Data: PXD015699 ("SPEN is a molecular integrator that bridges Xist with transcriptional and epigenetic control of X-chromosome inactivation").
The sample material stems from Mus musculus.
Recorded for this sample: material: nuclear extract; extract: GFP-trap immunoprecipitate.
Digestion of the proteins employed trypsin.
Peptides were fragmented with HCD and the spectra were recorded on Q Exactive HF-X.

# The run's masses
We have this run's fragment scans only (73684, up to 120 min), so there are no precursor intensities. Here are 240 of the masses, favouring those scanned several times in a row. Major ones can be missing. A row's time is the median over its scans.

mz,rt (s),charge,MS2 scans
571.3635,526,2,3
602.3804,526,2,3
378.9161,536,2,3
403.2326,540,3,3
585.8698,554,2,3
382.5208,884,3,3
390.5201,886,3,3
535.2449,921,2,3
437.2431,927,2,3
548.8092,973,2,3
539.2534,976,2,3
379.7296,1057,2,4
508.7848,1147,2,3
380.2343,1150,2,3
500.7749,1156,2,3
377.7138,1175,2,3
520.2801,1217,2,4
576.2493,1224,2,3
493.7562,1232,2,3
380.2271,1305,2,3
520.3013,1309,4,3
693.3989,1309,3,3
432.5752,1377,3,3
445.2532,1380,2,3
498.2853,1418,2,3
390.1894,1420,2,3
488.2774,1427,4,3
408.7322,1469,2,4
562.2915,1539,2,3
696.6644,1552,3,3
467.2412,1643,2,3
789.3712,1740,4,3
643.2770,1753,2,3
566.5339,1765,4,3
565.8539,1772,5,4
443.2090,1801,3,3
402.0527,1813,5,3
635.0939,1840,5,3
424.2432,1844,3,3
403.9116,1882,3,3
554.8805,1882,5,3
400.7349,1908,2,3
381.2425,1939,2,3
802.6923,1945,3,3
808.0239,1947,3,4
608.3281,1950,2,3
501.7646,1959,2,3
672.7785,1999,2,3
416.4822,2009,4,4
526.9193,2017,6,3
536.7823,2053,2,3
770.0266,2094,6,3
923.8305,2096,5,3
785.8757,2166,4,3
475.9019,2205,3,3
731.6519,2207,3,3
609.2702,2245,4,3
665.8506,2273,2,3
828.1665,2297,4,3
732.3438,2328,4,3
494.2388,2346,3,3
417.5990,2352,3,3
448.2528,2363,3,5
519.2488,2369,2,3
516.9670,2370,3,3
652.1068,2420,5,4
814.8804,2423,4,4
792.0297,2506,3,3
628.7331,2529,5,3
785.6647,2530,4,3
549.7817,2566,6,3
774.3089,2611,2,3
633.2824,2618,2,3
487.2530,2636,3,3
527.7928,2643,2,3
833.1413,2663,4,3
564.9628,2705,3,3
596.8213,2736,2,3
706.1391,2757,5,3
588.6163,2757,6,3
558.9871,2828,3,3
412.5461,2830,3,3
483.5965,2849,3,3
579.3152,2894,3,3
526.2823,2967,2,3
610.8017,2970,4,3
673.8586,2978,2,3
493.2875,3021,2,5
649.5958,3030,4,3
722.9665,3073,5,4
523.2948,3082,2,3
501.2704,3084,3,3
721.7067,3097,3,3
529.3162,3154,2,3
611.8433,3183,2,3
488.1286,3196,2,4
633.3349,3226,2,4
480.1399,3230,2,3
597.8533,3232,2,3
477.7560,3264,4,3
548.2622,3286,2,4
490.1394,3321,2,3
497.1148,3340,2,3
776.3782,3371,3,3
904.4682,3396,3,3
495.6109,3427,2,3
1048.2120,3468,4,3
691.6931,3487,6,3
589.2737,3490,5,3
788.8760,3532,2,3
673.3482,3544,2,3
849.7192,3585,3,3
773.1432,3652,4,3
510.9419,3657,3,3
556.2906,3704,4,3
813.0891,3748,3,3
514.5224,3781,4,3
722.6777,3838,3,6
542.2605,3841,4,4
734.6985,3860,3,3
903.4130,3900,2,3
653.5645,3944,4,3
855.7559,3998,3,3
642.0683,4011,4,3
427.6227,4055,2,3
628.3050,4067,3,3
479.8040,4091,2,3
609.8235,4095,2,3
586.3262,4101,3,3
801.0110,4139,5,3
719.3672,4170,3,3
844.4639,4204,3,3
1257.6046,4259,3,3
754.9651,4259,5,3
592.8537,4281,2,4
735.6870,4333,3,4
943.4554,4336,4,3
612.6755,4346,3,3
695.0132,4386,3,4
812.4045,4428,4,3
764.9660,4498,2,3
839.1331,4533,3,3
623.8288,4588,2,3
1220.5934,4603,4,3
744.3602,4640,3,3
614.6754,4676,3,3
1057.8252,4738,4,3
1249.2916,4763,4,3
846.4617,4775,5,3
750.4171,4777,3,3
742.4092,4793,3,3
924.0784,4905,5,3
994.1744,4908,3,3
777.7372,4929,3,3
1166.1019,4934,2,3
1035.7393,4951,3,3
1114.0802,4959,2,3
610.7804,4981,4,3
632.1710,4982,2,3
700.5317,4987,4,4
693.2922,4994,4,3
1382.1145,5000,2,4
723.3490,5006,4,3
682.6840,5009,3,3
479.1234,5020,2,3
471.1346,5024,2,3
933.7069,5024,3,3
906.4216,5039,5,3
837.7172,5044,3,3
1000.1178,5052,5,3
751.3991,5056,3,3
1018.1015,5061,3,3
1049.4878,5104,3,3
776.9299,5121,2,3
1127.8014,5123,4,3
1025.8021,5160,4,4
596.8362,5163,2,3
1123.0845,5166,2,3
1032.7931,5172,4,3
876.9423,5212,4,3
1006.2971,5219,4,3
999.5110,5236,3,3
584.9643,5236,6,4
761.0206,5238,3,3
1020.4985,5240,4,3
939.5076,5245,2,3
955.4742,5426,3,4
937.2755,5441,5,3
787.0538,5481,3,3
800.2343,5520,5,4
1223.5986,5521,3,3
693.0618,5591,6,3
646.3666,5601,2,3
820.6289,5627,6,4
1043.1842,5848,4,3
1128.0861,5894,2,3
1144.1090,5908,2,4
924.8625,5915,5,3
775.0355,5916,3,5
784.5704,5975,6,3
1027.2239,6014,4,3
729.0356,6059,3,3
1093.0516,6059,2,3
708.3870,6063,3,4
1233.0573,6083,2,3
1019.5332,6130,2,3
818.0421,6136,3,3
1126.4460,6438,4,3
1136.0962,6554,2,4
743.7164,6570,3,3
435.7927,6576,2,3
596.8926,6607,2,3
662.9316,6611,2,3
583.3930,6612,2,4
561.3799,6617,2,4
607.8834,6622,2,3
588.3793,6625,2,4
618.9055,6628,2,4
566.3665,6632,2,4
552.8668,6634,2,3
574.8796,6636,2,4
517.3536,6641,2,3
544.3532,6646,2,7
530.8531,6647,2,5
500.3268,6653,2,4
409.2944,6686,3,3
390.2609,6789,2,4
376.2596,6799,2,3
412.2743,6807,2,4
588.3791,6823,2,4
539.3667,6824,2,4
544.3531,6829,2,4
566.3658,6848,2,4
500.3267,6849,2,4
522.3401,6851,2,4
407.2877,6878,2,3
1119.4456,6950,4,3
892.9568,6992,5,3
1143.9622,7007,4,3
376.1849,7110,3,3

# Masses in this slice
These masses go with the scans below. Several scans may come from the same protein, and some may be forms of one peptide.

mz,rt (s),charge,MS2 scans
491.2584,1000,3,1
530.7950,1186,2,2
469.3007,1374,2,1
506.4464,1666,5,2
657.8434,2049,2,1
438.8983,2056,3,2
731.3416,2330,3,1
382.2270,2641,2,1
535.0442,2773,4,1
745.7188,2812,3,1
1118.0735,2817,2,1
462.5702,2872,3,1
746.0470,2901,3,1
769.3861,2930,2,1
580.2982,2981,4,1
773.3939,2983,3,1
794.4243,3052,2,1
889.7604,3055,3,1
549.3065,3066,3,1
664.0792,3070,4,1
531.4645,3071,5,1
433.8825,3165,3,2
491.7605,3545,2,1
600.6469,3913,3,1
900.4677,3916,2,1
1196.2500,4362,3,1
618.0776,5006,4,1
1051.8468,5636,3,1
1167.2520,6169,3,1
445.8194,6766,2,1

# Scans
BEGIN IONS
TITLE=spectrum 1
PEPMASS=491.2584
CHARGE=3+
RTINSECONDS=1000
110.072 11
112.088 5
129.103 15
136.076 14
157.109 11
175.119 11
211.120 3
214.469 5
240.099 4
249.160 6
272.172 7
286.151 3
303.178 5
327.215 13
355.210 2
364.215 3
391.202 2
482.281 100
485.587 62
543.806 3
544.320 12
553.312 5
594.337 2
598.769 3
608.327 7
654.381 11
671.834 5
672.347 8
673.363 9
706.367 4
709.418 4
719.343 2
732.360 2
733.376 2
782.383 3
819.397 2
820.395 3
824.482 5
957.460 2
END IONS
Interpreted peaks:
485.587: prec-NH3+++
544.320: y4
157.109: y1-H2O
175.119: y1
673.363: y5
608.327: y9++
112.088: imm R-NH3
303.178: y2
240.099: b2-NH3
543.806: y8++
782.383: b6-NH3
286.151: y2-NH3
391.202: b6-H2O++
Candidate peptides: {"QQEREKELQQR": 0.99}
Protein: Cell division cycle 5-like protein (Cdc5l, Q6A068)

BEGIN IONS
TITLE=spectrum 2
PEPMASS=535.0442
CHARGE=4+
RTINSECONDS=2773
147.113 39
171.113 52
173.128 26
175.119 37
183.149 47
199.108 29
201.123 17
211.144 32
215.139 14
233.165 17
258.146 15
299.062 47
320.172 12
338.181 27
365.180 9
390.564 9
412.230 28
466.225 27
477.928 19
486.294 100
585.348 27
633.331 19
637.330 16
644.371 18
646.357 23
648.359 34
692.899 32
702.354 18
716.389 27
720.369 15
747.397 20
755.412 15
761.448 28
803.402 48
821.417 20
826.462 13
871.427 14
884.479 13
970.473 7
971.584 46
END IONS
Interpreted peaks:
486.294: y8++
171.113: PT-CO internal
803.402: b8-H2O
183.149: PL-CO internal
971.584: y8
147.113: y1
648.359: y5
211.144: PL internal
199.108: PT internal
412.230: y3
761.448: y6
585.348: y10++
338.181: b3
173.128: a2
646.357: y17+++
821.417: b8
633.331: b6
702.354: b7-H2O
201.123: b2
720.369: b7
258.146: y2-NH3
320.172: b3-H2O
390.564: y10+++
Candidate peptides: {"SIHPPTSTFPTPLLHVHQK": 0.99}
Protein: Germinal-center associated nuclear protein (Mcm3ap, Q9WUU9)

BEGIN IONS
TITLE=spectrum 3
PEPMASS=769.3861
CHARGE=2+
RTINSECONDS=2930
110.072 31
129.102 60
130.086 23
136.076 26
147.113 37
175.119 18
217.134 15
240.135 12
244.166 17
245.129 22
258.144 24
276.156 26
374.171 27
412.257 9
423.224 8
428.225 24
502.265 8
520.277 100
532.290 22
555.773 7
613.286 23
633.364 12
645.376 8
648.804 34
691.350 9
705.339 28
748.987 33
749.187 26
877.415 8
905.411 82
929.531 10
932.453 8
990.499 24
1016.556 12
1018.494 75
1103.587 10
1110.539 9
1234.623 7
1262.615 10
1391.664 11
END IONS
Interpreted peaks:
520.277: y4
905.411: b8
1018.494: b9
129.102: y1-H2O
147.113: y1
374.171: PFE internal
136.076: imm Y
276.156: y2
990.499: a9
428.225: b4
258.144: y2-H2O
613.286: y10++
130.086: y1-NH3
245.129: PF internal
217.134: PF-CO internal
633.364: y5
1391.664: b12
1262.615: b11
1110.539: y9
423.224: y3
502.265: y4-H2O
877.415: a8
1234.623: a11
555.773: y9++
Candidate peptides: {"RGVDYNAEIPFEK": 0.99}
Protein: Cell division cycle 5-like protein (Cdc5l, Q6A068)

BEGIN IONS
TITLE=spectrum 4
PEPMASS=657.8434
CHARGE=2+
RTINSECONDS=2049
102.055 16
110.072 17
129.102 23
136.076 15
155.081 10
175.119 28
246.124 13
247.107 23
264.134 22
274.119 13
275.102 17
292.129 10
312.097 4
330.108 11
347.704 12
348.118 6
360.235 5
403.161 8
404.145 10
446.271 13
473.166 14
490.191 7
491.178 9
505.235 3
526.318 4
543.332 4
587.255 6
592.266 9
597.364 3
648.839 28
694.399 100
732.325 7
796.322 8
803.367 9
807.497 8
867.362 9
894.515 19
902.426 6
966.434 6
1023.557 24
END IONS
Interpreted peaks:
694.399: y6
175.119: y1
648.839: prec-H2O++
1023.557: y9
264.134: a2
894.515: y8
275.102: b2-NH3
110.072: imm H
102.055: imm E
136.076: imm Y
274.119: b2-H2O
347.704: y6++
404.145: b3-NH3
292.129: b2
491.178: b4-NH3
403.161: b3-H2O
490.191: b4-H2O
Candidate peptides: {"QYESLPATHIR": 0.99}
Protein: Metastasis-associated protein MTA3 (Mta3, Q924K8)

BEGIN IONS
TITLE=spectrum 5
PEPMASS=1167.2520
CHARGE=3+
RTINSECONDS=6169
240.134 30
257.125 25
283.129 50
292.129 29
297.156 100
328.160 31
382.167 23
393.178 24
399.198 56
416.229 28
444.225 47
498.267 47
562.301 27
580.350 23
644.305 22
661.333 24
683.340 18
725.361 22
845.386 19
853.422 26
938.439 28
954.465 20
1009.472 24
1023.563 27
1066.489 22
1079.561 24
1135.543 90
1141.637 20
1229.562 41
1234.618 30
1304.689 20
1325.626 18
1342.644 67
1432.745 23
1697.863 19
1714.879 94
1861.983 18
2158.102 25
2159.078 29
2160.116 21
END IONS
Interpreted peaks:
297.156: PQA internal
1714.879: y15
1135.543: y9
1342.644: b14
399.198: b5
283.129: y2
498.267: b6
444.225: PQAF internal
1229.562: b13
328.160: b4
1234.618: y10
240.134: PAA internal
292.129: YQ internal
938.439: b10
562.301: PIHDV internal
2158.102: y19
257.125: b3
1009.472: b11
661.333: b7
1079.561: y19++
393.178: y3-H2O
382.167: b5-NH3
580.350: PAALQV internal
1066.489: b12
725.361: PIHDVY internal
644.305: b7-NH3
1697.863: y15-NH3
1325.626: b14-NH3
Candidate peptides: {"NAAAAVYGGYAGYIPQAFPAALQVPIHDVYQTY": 0.90}
Protein: RNA-binding protein 47 (Rbm47, Q91WT8)

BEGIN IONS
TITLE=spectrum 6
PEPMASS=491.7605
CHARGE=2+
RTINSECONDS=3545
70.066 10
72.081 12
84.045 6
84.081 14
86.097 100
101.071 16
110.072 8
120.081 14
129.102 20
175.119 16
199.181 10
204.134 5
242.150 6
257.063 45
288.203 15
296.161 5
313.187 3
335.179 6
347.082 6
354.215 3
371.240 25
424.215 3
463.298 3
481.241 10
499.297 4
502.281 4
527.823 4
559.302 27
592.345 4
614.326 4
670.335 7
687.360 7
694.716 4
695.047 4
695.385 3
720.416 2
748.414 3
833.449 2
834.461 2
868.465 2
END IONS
Interpreted peaks:
86.097: imm L/I
559.302: y5
371.240: y3
175.119: y1
101.071: imm Q
72.081: imm V
481.241: b5
70.066: imm P
670.335: y6-NH3
687.360: y6
84.045: a1
242.150: LQ internal
296.161: b3
502.281: y4
354.215: y3-NH3
313.187: ALQ internal
424.215: b4
Candidate peptides: {"[-17.0265]-QALQGMPVR": 0.99}
Protein: Metastasis-associated protein MTA3 (Mta3, Q924K8)

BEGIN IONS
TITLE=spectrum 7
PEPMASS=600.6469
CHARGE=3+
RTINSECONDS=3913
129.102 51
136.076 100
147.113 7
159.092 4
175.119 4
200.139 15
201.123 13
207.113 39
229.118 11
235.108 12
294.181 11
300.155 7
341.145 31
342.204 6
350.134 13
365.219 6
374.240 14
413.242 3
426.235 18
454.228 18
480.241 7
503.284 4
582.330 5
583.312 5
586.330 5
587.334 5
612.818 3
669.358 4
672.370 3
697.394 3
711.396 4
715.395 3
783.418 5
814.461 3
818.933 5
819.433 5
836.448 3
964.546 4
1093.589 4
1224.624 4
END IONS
Interpreted peaks:
136.076: imm Y
207.113: a2
200.139: AK internal
350.134: b3
201.123: DL-CO internal
235.108: b2
229.118: DL internal
294.181: y2
300.155: ADL internal
342.204: DLL internal
365.219: y3
819.433: y14++ isotope
783.418: y13++
818.933: y14++
1224.624: y10
964.546: y8
669.358: y11++
1093.589: y9
612.818: y10++
836.448: y7
413.242: ADLL internal
Candidate peptides: {"YADLLMEKETLQAKF": 0.99}
Protein: Cell division cycle 5-like protein (Cdc5l, Q6A068)

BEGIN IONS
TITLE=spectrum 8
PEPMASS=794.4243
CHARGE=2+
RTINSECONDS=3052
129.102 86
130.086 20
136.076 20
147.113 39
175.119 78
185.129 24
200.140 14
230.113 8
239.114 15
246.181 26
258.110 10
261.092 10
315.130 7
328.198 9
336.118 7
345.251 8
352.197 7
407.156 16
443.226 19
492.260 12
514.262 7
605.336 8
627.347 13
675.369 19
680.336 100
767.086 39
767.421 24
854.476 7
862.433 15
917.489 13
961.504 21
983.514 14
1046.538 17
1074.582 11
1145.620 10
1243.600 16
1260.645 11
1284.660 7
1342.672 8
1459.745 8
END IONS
Interpreted peaks:
129.102: y1-H2O
147.113: y1
246.181: y2
961.504: y8
130.086: y1-NH3
443.226: b4
1243.600: b11
862.433: y7
983.514: b9
200.140: b2
627.347: b6
492.260: b9++
1074.582: y9
1260.645: y11
1145.620: y10
328.198: b3
1459.745: y13
345.251: y3
1342.672: b12
605.336: y5
514.262: b5
315.130: AQD internal
854.476: b8
Candidate peptides: {"KAQDALVQEMEVVK": 0.99}
Protein: Cell division cycle 5-like protein (Cdc5l, Q6A068)

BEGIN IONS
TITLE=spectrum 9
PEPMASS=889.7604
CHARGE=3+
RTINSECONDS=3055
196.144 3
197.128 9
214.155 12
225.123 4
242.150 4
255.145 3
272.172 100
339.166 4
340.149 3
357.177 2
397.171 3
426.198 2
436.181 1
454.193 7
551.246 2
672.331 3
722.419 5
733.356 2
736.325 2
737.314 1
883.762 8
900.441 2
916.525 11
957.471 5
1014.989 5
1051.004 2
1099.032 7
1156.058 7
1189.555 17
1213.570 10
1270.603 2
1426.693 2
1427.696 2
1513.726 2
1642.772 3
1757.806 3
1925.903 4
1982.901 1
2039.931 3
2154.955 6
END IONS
Interpreted peaks:
272.172: y2
1189.555: b23-H2O++
214.155: a2
1213.570: y23++
197.128: PV internal
883.762: prec-H2O+++
1099.032: y20++
454.193: b5-NH3
1156.058: y22++
957.471: y17++
1014.989: y18++
225.123: b2-NH3
242.150: b2
339.166: b3-H2O
397.171: b4-NH3
672.331: y6
255.145: y2-NH3
340.149: b3-NH3
551.246: b6-NH3
736.325: b8-H2O
900.441: y8
357.177: b3
737.314: b8-NH3
Candidate peptides: {"QLDGGPADESGPRPVQYVESTPDPR": 0.90}
Protein: MAPK regulated corepressor interacting protein 2 (Mcrip2, Q9CQB2)

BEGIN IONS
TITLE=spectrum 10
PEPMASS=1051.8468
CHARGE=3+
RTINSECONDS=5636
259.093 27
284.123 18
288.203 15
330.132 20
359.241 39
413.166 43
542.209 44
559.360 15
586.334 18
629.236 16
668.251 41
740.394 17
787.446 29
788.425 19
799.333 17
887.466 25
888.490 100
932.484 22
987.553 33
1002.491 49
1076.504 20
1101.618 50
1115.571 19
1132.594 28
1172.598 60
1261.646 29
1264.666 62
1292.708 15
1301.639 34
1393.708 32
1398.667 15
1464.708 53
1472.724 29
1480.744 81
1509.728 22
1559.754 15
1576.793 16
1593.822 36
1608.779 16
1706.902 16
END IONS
Interpreted peaks:
888.490: y8
1480.744: y13
1264.666: y11
1101.618: y10
542.209: b5
413.166: b4
668.251: b7-H2O
359.241: y3
1593.822: y14
987.553: y9
1393.708: y12
787.446: y7
259.093: EE internal
330.132: AEE internal
284.123: b3
799.333: b8
1706.902: y15
1576.793: y14-NH3
629.236: b6
288.203: y2
559.360: y5
Candidate peptides: {"[-17.0265]-QTAEESGITNSASSTLLSEYNVTNNSIALR": 0.99}
Protein: Cell division cycle 5-like protein (Cdc5l, Q6A068)

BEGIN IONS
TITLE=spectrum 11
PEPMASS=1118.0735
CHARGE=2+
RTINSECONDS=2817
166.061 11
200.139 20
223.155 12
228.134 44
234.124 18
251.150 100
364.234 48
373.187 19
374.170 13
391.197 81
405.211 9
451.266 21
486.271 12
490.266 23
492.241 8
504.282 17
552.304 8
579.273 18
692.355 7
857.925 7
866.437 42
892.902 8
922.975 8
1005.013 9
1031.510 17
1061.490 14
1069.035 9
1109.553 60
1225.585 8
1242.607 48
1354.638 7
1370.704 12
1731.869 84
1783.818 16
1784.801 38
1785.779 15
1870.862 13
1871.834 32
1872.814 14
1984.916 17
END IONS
Interpreted peaks:
1731.869: y16
391.197: b3
1109.553: prec-NH3++
1242.607: y12
228.134: b2
866.437: y16++
490.266: PTYK internal
200.139: a2
373.187: b3-H2O
579.273: y6
504.282: b4
1031.510: y10
374.170: b3-NH3
1370.704: y13
486.271: b4-H2O
405.211: y4
1225.585: y12-NH3
922.975: y17++
492.241: y5
857.925: y16-NH3++
692.355: y7
Candidate peptides: {"QVYIPTYKPNPNQISSSNGK": 0.99}
Protein: Metastasis-associated protein MTA3 (Mta3, Q924K8)

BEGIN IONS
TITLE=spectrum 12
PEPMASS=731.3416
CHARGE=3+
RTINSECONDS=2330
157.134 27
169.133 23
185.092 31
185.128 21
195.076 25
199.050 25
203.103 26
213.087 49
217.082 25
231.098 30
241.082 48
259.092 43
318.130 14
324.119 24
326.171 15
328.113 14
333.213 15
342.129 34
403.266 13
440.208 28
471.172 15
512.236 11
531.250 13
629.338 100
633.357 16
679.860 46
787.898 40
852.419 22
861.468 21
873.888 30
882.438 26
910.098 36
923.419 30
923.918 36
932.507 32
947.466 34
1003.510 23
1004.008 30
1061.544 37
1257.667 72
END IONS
Interpreted peaks:
629.338: y11++
1257.667: y11
213.087: b2-H2O
241.082: EE-H2O internal
679.860: y12++
259.092: EE internal
787.898: y14++
1061.544: y9
342.129: b3-H2O
932.507: y8
231.098: b2
203.103: a2
217.082: ES internal
852.419: y15++
861.468: y7
633.357: y5
326.171: PVE internal
471.172: b4-H2O
318.130: SET internal
403.266: y3
512.236: PVEAD internal
Candidate peptides: {"ETEEESETPVEADLTEKQK": 0.99}
Protein: Metastasis-associated protein MTA3 (Mta3, Q924K8)

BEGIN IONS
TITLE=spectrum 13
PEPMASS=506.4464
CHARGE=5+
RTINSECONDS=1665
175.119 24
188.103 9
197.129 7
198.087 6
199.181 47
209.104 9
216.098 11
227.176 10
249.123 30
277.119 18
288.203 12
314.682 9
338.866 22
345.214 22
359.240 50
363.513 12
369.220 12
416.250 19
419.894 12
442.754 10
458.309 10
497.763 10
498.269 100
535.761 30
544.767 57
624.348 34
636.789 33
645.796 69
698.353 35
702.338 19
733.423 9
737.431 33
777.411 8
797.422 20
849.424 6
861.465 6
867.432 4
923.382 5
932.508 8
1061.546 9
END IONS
Relative to scan 12, the neutral mass is about 336.19 Da heavier. Recurring here: scan 12's y7, y8 and y9.
Interpreted peaks:
419.894: y11+++
1061.546: y9
209.104: b2
932.508: y8
861.465: y7
Candidate peptides: {"HAKETEEESETPVEADLTEKQK": 0.60}
Protein: Metastasis-associated protein MTA3 (Mta3, Q924K8), if the peptide is right
Further peaks fit a co-eluting peptide: EFLAHAPTK, charge 2, m/z 507.28; its peaks: b2 277.119, y3 345.214, y4 416.250, y6 624.348, y7 737.431, b8 867.432

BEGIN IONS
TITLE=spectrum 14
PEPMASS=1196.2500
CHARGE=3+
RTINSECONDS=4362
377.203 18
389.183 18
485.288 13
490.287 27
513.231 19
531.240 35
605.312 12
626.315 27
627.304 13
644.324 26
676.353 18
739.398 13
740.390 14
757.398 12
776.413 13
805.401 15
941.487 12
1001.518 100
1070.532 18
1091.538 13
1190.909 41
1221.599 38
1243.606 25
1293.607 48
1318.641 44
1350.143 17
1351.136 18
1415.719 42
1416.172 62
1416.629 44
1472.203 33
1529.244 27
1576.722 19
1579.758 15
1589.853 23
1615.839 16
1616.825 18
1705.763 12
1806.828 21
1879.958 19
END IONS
Interpreted peaks:
1001.518: b9
1293.607: b23++
1318.641: y12
531.240: b5
1472.203: y26++
626.315: b6-H2O
490.287: y4
644.324: b6
1806.828: y16
513.231: b5-H2O
1576.722: y14
377.203: y3
676.353: y6
1070.532: b19++
1350.143: y24++
805.401: y7
740.390: b7-NH3
627.304: b6-NH3
739.398: b7-H2O
605.312: y5
941.487: b17++
757.398: b7
1705.763: y15
Candidate peptides: {"DISNTLIMLADKHAKETEEESETPVEADLTEK": 0.99}
Protein: Metastasis-associated protein MTA3 (Mta3, Q924K8)

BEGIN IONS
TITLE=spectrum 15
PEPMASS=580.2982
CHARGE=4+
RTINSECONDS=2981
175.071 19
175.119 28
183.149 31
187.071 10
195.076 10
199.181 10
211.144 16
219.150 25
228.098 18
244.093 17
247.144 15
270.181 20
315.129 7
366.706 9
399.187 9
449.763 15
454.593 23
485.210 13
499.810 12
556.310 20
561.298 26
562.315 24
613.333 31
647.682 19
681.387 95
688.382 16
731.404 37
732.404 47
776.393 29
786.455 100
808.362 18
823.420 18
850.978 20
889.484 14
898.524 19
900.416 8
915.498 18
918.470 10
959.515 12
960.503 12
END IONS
Interpreted peaks:
786.455: y14++
681.387: y12++
175.119: y1
454.593: y12+++
850.978: y15++
175.071: b2
228.098: b3-H2O
915.498: y16++
499.810: y9++
315.129: ADQ internal
Candidate peptides: {"SSADQEEPLPHELRPSAVLSR": 0.90}
Protein: Germinal-center associated nuclear protein (Mcm3ap, Q9WUU9)

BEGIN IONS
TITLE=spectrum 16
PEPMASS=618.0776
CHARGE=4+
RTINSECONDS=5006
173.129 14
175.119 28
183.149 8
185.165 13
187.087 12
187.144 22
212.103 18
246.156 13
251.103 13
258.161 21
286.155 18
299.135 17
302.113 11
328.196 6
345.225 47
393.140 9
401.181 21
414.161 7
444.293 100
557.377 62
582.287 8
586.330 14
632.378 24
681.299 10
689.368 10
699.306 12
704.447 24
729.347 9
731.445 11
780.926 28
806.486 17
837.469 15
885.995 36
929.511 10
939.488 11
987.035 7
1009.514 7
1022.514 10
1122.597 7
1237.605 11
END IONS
Interpreted peaks:
444.293: y4
557.377: y5
345.225: y3
885.995: y15++
780.926: y13++
175.119: y1
704.447: y6
258.161: a2
401.181: b3
212.103: PN internal
286.155: b2
299.135: PNS internal
837.469: y14++
586.330: y10-NH3++
246.156: y2
699.306: b6
302.113: WD internal
929.511: y16++
681.299: b6-H2O
414.161: DPNS internal
328.196: y3-NH3
Candidate peptides: {"VWDPNSPLTDRQIDQFLVVAR": 0.99}
Protein: Metastasis-associated protein MTA3 (Mta3, Q924K8)

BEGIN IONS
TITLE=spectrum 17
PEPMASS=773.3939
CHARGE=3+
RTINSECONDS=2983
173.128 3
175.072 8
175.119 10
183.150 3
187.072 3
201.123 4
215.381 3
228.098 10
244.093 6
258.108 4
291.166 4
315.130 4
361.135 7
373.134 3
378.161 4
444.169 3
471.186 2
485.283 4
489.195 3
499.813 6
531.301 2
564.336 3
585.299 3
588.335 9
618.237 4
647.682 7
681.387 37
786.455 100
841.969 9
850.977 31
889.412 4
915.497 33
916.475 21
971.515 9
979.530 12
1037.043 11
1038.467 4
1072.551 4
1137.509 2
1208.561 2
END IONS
The same neutral mass as scan 15, at another charge and at about the same time. Recurring here: that scan's b2, y1, y9++, y12++, y14++, y15++ and y16++.
Interpreted peaks:
786.455: y14++
681.387: y12++
915.497: y16++
850.977: y15++
979.530: y17++
1037.043: y18++
175.119: y1
228.098: b3-H2O
841.969: y15-H2O++
175.072: b2
361.135: b4
244.093: DQ internal
499.813: y9++
315.130: ADQ internal
258.108: QE internal
618.237: b6
201.123: LS internal
489.195: b5
173.128: LS-CO internal
373.134: DQE internal
564.336: y10++
187.072: AD internal
471.186: b5-H2O
Candidate peptides: {"SSADQEEPLPHELRPSAVLSR": 0.99}
Protein: Germinal-center associated nuclear protein (Mcm3ap, Q9WUU9)

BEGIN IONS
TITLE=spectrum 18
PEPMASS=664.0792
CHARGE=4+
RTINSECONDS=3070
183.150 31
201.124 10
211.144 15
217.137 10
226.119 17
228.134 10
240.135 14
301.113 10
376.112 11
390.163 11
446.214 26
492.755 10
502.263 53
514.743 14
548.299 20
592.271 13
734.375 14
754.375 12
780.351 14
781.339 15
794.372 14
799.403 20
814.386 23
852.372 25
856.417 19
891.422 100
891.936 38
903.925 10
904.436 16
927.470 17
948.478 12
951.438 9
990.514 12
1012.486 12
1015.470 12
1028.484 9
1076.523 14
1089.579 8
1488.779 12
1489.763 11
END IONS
Interpreted peaks:
891.422: y8
502.263: b4
446.214: y8++
799.403: y20+++
514.743: y9++
794.372: y7
240.135: b2-H2O
1076.523: b17++
1488.779: b12
903.925: y15++
492.755: b8++
1028.484: y9
Candidate peptides: {"KEMITMLHYDLLHHPYEPSGNK": 0.90}
Protein: Cell division cycle 5-like protein (Cdc5l, Q6A068)

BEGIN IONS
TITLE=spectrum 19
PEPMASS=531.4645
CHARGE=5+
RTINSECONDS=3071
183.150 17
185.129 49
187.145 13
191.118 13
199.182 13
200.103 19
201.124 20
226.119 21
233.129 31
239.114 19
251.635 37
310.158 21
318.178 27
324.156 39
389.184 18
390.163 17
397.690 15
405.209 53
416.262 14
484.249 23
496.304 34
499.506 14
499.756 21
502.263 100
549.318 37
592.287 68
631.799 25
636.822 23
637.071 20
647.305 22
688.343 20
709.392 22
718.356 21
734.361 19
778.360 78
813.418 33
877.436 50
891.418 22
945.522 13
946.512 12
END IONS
Interpreted peaks:
502.263: b4
405.209: y4
251.635: b4++
813.418: b13++
318.178: y3
631.799: b10++
484.249: y5-H2O
891.418: y8
688.343: b11++
734.361: b6
389.184: b3
390.163: PYE internal
397.690: y7++
Candidate peptides: {"KEMITMLHYDLLHHPYEPSGNK": 0.90}
Protein: Cell division cycle 5-like protein (Cdc5l, Q6A068)

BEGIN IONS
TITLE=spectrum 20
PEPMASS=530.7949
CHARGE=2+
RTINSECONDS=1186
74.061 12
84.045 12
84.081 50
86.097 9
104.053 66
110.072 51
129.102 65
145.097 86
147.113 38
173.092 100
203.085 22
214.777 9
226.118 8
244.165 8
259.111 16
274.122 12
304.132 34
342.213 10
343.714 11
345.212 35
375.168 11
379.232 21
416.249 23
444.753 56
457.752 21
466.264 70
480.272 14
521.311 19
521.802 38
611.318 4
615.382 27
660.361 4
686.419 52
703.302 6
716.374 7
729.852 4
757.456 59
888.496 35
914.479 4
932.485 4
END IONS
Interpreted peaks:
173.092: b2
145.097: a2
104.053: imm M
129.102: y1-H2O
757.456: y8
444.753: y9++
686.419: y7
84.081: imm K-NH3
147.113: y1
345.212: y3
888.496: y9
304.132: b3
615.382: y6
416.249: y4
203.085: AM internal
379.232: y8++
480.272: y10++
74.061: a1
274.122: AMA internal
343.714: y7++
375.168: b4
342.213: AAAK internal
716.374: b8
914.479: b10
Candidate peptides: {"TAMAAAKAPTK": 0.99}
Protein: Large ribosomal subunit protein eL24 (Rpl24, Q8BP67)

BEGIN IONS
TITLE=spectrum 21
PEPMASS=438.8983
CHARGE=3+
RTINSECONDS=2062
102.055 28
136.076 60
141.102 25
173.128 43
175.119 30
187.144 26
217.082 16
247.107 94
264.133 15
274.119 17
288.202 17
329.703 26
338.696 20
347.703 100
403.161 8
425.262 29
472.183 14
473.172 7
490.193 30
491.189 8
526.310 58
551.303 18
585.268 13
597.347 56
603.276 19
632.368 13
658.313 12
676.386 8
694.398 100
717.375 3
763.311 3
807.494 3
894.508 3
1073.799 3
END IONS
The same neutral mass as scan 4, in a different charge state and at about the same time. The peaks in common include scan 4's y1, y6, y6++ and y8.
Interpreted peaks:
347.703: y6++
694.398: y6
136.076: imm Y
526.310: y4
597.347: y5
175.119: y1
490.193: b4-H2O
425.262: y3
102.055: imm E
338.696: y6-H2O++
603.276: b5-H2O
274.119: b2-H2O
288.202: y2
217.082: ES internal
264.133: a2
676.386: y6-H2O
403.161: b3-H2O
894.508: y8
Candidate peptides: {"QYESLPATHIR": 0.99}
Protein: Metastasis-associated protein MTA3 (Mta3, Q924K8)

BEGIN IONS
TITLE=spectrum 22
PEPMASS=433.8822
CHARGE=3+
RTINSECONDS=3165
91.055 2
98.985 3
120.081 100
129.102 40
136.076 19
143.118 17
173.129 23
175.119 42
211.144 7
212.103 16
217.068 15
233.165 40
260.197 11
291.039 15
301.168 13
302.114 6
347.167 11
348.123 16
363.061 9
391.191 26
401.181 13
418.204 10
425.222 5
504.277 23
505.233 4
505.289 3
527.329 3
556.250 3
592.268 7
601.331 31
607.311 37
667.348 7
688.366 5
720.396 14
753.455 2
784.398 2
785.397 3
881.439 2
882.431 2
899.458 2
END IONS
Relative to scan 16, this peptide measures about 1169.66 Da lighter. Shared peaks include scan 16's b3 and y1. Moved by the same mass, divided by the ion's charge: scan 16's y15++ to 301.168 (y5++ here).
Interpreted peaks:
175.119: y1
601.331: y5
391.191: y3
504.277: y4
401.181: b3
301.168: y5++
592.268: y10-NH3++
688.366: y6
882.431: y8-NH3
784.398: y7-H2O
881.439: y8-H2O
899.458: y8
Candidate peptides: {"VWDPNSPLTDR": 0.99}
Protein: Metastasis-associated protein MTA3 (Mta3, Q924K8)

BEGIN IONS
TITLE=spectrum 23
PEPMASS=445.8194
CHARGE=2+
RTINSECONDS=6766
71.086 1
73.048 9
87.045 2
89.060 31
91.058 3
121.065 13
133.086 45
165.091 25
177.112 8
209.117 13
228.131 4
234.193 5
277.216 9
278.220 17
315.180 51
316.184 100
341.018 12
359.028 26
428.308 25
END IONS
Interpreted peaks: none
Candidate peptides: not identified

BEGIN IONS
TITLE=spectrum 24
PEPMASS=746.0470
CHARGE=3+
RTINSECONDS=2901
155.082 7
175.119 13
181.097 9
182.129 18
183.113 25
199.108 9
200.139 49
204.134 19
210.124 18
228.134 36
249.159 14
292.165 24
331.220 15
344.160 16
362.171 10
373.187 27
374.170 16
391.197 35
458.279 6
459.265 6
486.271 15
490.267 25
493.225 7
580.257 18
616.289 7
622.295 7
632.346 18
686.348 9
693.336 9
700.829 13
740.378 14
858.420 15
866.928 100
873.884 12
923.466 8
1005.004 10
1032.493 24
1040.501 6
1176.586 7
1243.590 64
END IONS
Compared with scan 11, this peptide measures about 0.99 Da heavier. The peaks in common include scan 11's b2 and b3. Shifted by that mass: that scan's y5 to 493.225, y6 to 580.257, y7 to 693.336, y10 to 1032.493, y12 to 1243.590.
Interpreted peaks:
866.928: y16++
1243.590: y12
200.139: a2
228.134: b2
391.197: b3
373.187: b3-H2O
490.267: PTYK internal
1032.493: y10
292.165: YK internal
204.134: y2
580.257: y6
210.124: b2-H2O
344.160: PTY-H2O internal
374.170: b3-NH3
858.420: y16-NH3++
486.271: b4-H2O
1005.004: y18++
362.171: PTY internal
199.108: PT internal
686.348: y13++
181.097: PT-H2O internal
693.336: y7
923.466: y17++
622.295: y12++
493.225: y5
Candidate peptides: {"QVYIPTYKPNPNQISSSN[+0.9840]GK": 0.95}
Protein: Metastasis-associated protein MTA3 (Mta3, Q924K8)

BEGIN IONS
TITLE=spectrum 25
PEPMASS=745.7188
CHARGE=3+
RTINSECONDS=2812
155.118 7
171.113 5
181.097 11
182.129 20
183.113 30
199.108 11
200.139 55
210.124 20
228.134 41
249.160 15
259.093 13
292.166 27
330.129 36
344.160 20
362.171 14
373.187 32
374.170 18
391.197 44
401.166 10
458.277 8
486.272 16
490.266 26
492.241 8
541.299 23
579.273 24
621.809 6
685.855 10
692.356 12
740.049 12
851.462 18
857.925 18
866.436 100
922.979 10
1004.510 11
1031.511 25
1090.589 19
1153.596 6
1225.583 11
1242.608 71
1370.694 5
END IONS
The same neutral mass as scan 11, at another charge and at about the same time. Shared peaks include scan 11's y5, y6, y7, y10, y12, y13, y16++ and y17++.
Interpreted peaks:
866.436: y16++
1242.608: y12
200.139: a2
391.197: b3
228.134: b2
373.187: b3-H2O
292.166: YK internal
490.266: PTYK internal
1031.511: y10
579.273: y6
344.160: PTY-H2O internal
210.124: b2-H2O
1090.589: b9
857.925: y16-NH3++
374.170: b3-NH3
486.272: b4-H2O
362.171: PTY internal
692.356: y7
740.049: prec-NH3+++
199.108: PT internal
181.097: PT-H2O internal
1225.583: y12-NH3
1004.510: y18++
922.979: y17++
685.855: y13++
492.241: y5
621.809: y12++
1370.694: y13
171.113: PT-CO internal
Candidate peptides: {"QVYIPTYKPNPNQISSSNGK": 0.99}
Protein: Metastasis-associated protein MTA3 (Mta3, Q924K8)

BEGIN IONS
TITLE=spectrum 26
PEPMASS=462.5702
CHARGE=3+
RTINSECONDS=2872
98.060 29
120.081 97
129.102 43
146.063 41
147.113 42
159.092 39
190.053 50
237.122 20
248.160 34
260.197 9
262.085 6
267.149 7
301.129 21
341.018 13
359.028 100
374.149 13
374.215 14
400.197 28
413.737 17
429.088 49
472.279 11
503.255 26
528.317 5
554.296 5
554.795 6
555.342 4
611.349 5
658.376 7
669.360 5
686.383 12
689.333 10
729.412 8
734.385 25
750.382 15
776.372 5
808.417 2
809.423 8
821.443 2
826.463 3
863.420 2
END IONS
Interpreted peaks:
159.092: imm W
400.197: b3
503.255: y4
301.129: b2
374.215: y3
689.333: y5
776.372: y6
Candidate peptides: {"YHVPLSWEQAR": 0.99}
Protein: Germinal-center associated nuclear protein (Mcm3ap, Q9WUU9)

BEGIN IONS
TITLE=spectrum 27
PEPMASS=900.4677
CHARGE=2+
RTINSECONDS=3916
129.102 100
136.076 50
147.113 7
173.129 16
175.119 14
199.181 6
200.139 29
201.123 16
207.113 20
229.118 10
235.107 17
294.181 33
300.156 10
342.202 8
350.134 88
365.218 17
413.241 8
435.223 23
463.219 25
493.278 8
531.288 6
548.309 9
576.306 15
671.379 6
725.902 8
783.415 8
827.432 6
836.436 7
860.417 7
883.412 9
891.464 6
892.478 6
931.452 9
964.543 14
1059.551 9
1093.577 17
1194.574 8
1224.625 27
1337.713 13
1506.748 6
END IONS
The same neutral mass as scan 7, in a different charge state and at about the same time. Recurring here: that scan's b2, b3, y2, y3, y8, y9, y10 and y13++.
Interpreted peaks:
350.134: b3
136.076: imm Y
294.181: y2
200.139: AK internal
1224.625: y10
463.219: b4
435.223: a4
207.113: a2
235.107: b2
365.218: y3
1093.577: y9
201.123: DL-CO internal
576.306: b5
964.543: y8
1337.713: y11
300.156: ADL internal
229.118: DL internal
548.309: a5
413.241: ADLL internal
493.278: y4
725.902: y12++
342.202: DLL internal
1194.574: b10
783.415: y13++
1506.748: b13
891.464: prec-H2O++
Candidate peptides: {"YADLLMEKETLQAKF": 0.99}
Protein: Cell division cycle 5-like protein (Cdc5l, Q6A068)

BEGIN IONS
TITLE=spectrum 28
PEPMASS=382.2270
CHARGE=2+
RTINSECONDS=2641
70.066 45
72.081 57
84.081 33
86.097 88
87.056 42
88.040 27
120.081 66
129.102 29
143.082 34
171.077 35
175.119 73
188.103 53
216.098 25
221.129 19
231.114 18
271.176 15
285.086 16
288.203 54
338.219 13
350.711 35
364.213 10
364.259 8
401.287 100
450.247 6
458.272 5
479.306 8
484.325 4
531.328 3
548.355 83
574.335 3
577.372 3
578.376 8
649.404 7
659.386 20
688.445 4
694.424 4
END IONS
Interpreted peaks:
401.287: y3
86.097: imm L/I
548.355: y4
175.119: y1
120.081: imm F
288.203: y2
188.103: a3
216.098: b3
271.176: y2-NH3
531.328: y4-NH3
Candidate peptides: {"AGSFLIR": 0.55}
Protein: Tyrosine-protein kinase Blk (Blk, P16277), if the peptide is right

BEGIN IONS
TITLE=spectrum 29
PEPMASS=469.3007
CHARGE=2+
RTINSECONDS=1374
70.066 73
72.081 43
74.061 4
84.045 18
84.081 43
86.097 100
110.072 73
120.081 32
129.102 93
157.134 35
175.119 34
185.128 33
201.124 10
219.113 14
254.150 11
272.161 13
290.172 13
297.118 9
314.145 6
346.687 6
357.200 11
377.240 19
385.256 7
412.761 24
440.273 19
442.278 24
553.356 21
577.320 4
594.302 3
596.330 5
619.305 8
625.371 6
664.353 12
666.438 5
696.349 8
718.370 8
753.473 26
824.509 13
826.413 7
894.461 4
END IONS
Interpreted peaks:
86.097: imm L/I
129.102: y1-H2O
110.072: imm H
84.081: imm K-NH3
157.134: a2
185.128: b2
753.473: y6
412.761: y7++
553.356: y4
377.240: y6++
440.273: y3
272.161: b3
824.509: y7
254.150: b3-H2O
201.124: SL internal
666.438: y5
Candidate peptides: {"IASLLHRK": 0.99}
Protein: Cell division cycle 5-like protein (Cdc5l, Q6A068)
Further peaks fit a co-eluting peptide: QGQPVMVSGVHHK, charge 3, m/z 468.58; its peaks: b3 314.145, y5 577.320, y6 664.353, y8 894.461

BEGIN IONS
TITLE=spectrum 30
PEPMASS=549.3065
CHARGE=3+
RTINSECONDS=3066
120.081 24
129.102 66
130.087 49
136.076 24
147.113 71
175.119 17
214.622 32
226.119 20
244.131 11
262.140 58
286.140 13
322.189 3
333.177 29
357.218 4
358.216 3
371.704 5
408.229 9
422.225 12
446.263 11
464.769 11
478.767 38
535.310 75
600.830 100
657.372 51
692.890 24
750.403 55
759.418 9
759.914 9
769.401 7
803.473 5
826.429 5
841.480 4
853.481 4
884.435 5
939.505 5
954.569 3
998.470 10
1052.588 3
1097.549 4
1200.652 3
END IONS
Interpreted peaks:
600.830: b10++
535.310: b9++
147.113: y1
129.102: y1-H2O
262.140: y2
750.403: b13++
657.372: b11++
130.087: y1-NH3
478.767: b8++
214.622: b3++
333.177: y3
692.890: b12++
422.225: b7++
446.263: y4
244.131: y2-H2O
939.505: b8-NH3
371.704: b6++
803.473: y7
1052.588: b9-NH3
1200.652: b10
358.216: LIM internal
Candidate peptides: {"RRDISNTLIMLADK": 0.99}
Protein: Metastasis-associated protein MTA3 (Mta3, Q924K8)

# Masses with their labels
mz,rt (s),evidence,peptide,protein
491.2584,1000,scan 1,QQEREKELQQR,Cdc5l
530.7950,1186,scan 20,TAMAAAKAPTK,Rpl24
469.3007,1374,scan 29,IASLLHRK,Cdc5l
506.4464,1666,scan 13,HAKETEEESETPVEADLTEKQK (uncertain),"Mta3, if the peptide is right"
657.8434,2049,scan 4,QYESLPATHIR,Mta3
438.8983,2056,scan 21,QYESLPATHIR,Mta3
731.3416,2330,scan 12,ETEEESETPVEADLTEKQK,Mta3
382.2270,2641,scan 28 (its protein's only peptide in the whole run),AGSFLIR (uncertain),"Blk, if the peptide is right (rests on one peptide)"
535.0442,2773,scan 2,SIHPPTSTFPTPLLHVHQK,Mcm3ap
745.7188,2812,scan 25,QVYIPTYKPNPNQISSSNGK,Mta3
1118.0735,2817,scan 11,QVYIPTYKPNPNQISSSNGK,Mta3
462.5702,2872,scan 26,YHVPLSWEQAR,Mcm3ap
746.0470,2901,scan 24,QVYIPTYKPNPNQISSSN[+0.9840]GK,Mta3
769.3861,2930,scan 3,RGVDYNAEIPFEK,Cdc5l
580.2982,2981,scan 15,SSADQEEPLPHELRPSAVLSR,Mcm3ap
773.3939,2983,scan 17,SSADQEEPLPHELRPSAVLSR,Mcm3ap
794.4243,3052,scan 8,KAQDALVQEMEVVK,Cdc5l
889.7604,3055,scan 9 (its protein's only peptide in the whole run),QLDGGPADESGPRPVQYVESTPDPR,Mcrip2 (rests on one peptide)
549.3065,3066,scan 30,RRDISNTLIMLADK,Mta3
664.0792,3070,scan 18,KEMITMLHYDLLHHPYEPSGNK,Cdc5l
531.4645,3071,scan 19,KEMITMLHYDLLHHPYEPSGNK,Cdc5l
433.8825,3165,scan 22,VWDPNSPLTDR,Mta3
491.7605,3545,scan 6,[-17.0265]-QALQGMPVR,Mta3
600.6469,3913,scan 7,YADLLMEKETLQAKF,Cdc5l
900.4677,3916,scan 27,YADLLMEKETLQAKF,Cdc5l
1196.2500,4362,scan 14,DISNTLIMLADKHAKETEEESETPVEADLTEK,Mta3
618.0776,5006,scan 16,VWDPNSPLTDRQIDQFLVVAR,Mta3
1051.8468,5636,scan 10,[-17.0265]-QTAEESGITNSASSTLLSEYNVTNNSIALR,Cdc5l
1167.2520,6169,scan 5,NAAAAVYGGYAGYIPQAFPAALQVPIHDVYQTY,Rbm47
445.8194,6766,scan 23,unlabelled,-

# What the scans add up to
- Scans 1, 3, 7, 8, 10, 18, 19, 27 and 29: 7 peptides of Cell division cycle 5-like protein (Cdc5l, Q6A068). These scans cover residues 34-41, 206-218, 322-351, 577-598, 631-644 and 777-802 of its 802 residues.
- Scans 2, 15, 17 and 26: 3 peptides of Germinal-center associated nuclear protein (Mcm3ap, Q9WUU9). These scans cover residues 672-692, 1778-1788 and 1806-1824 of its 1971 residues.
- Scans 4, 6, 11, 12, 14, 16, 21, 22, 24, 25 and 30: 8 peptides of Metastasis-associated protein MTA3 (Mta3, Q924K8). These scans cover residues 48-83, 96-106, 180-200, 335-354 and 442-450 of its 591 residues. Scan 13 may belong here too.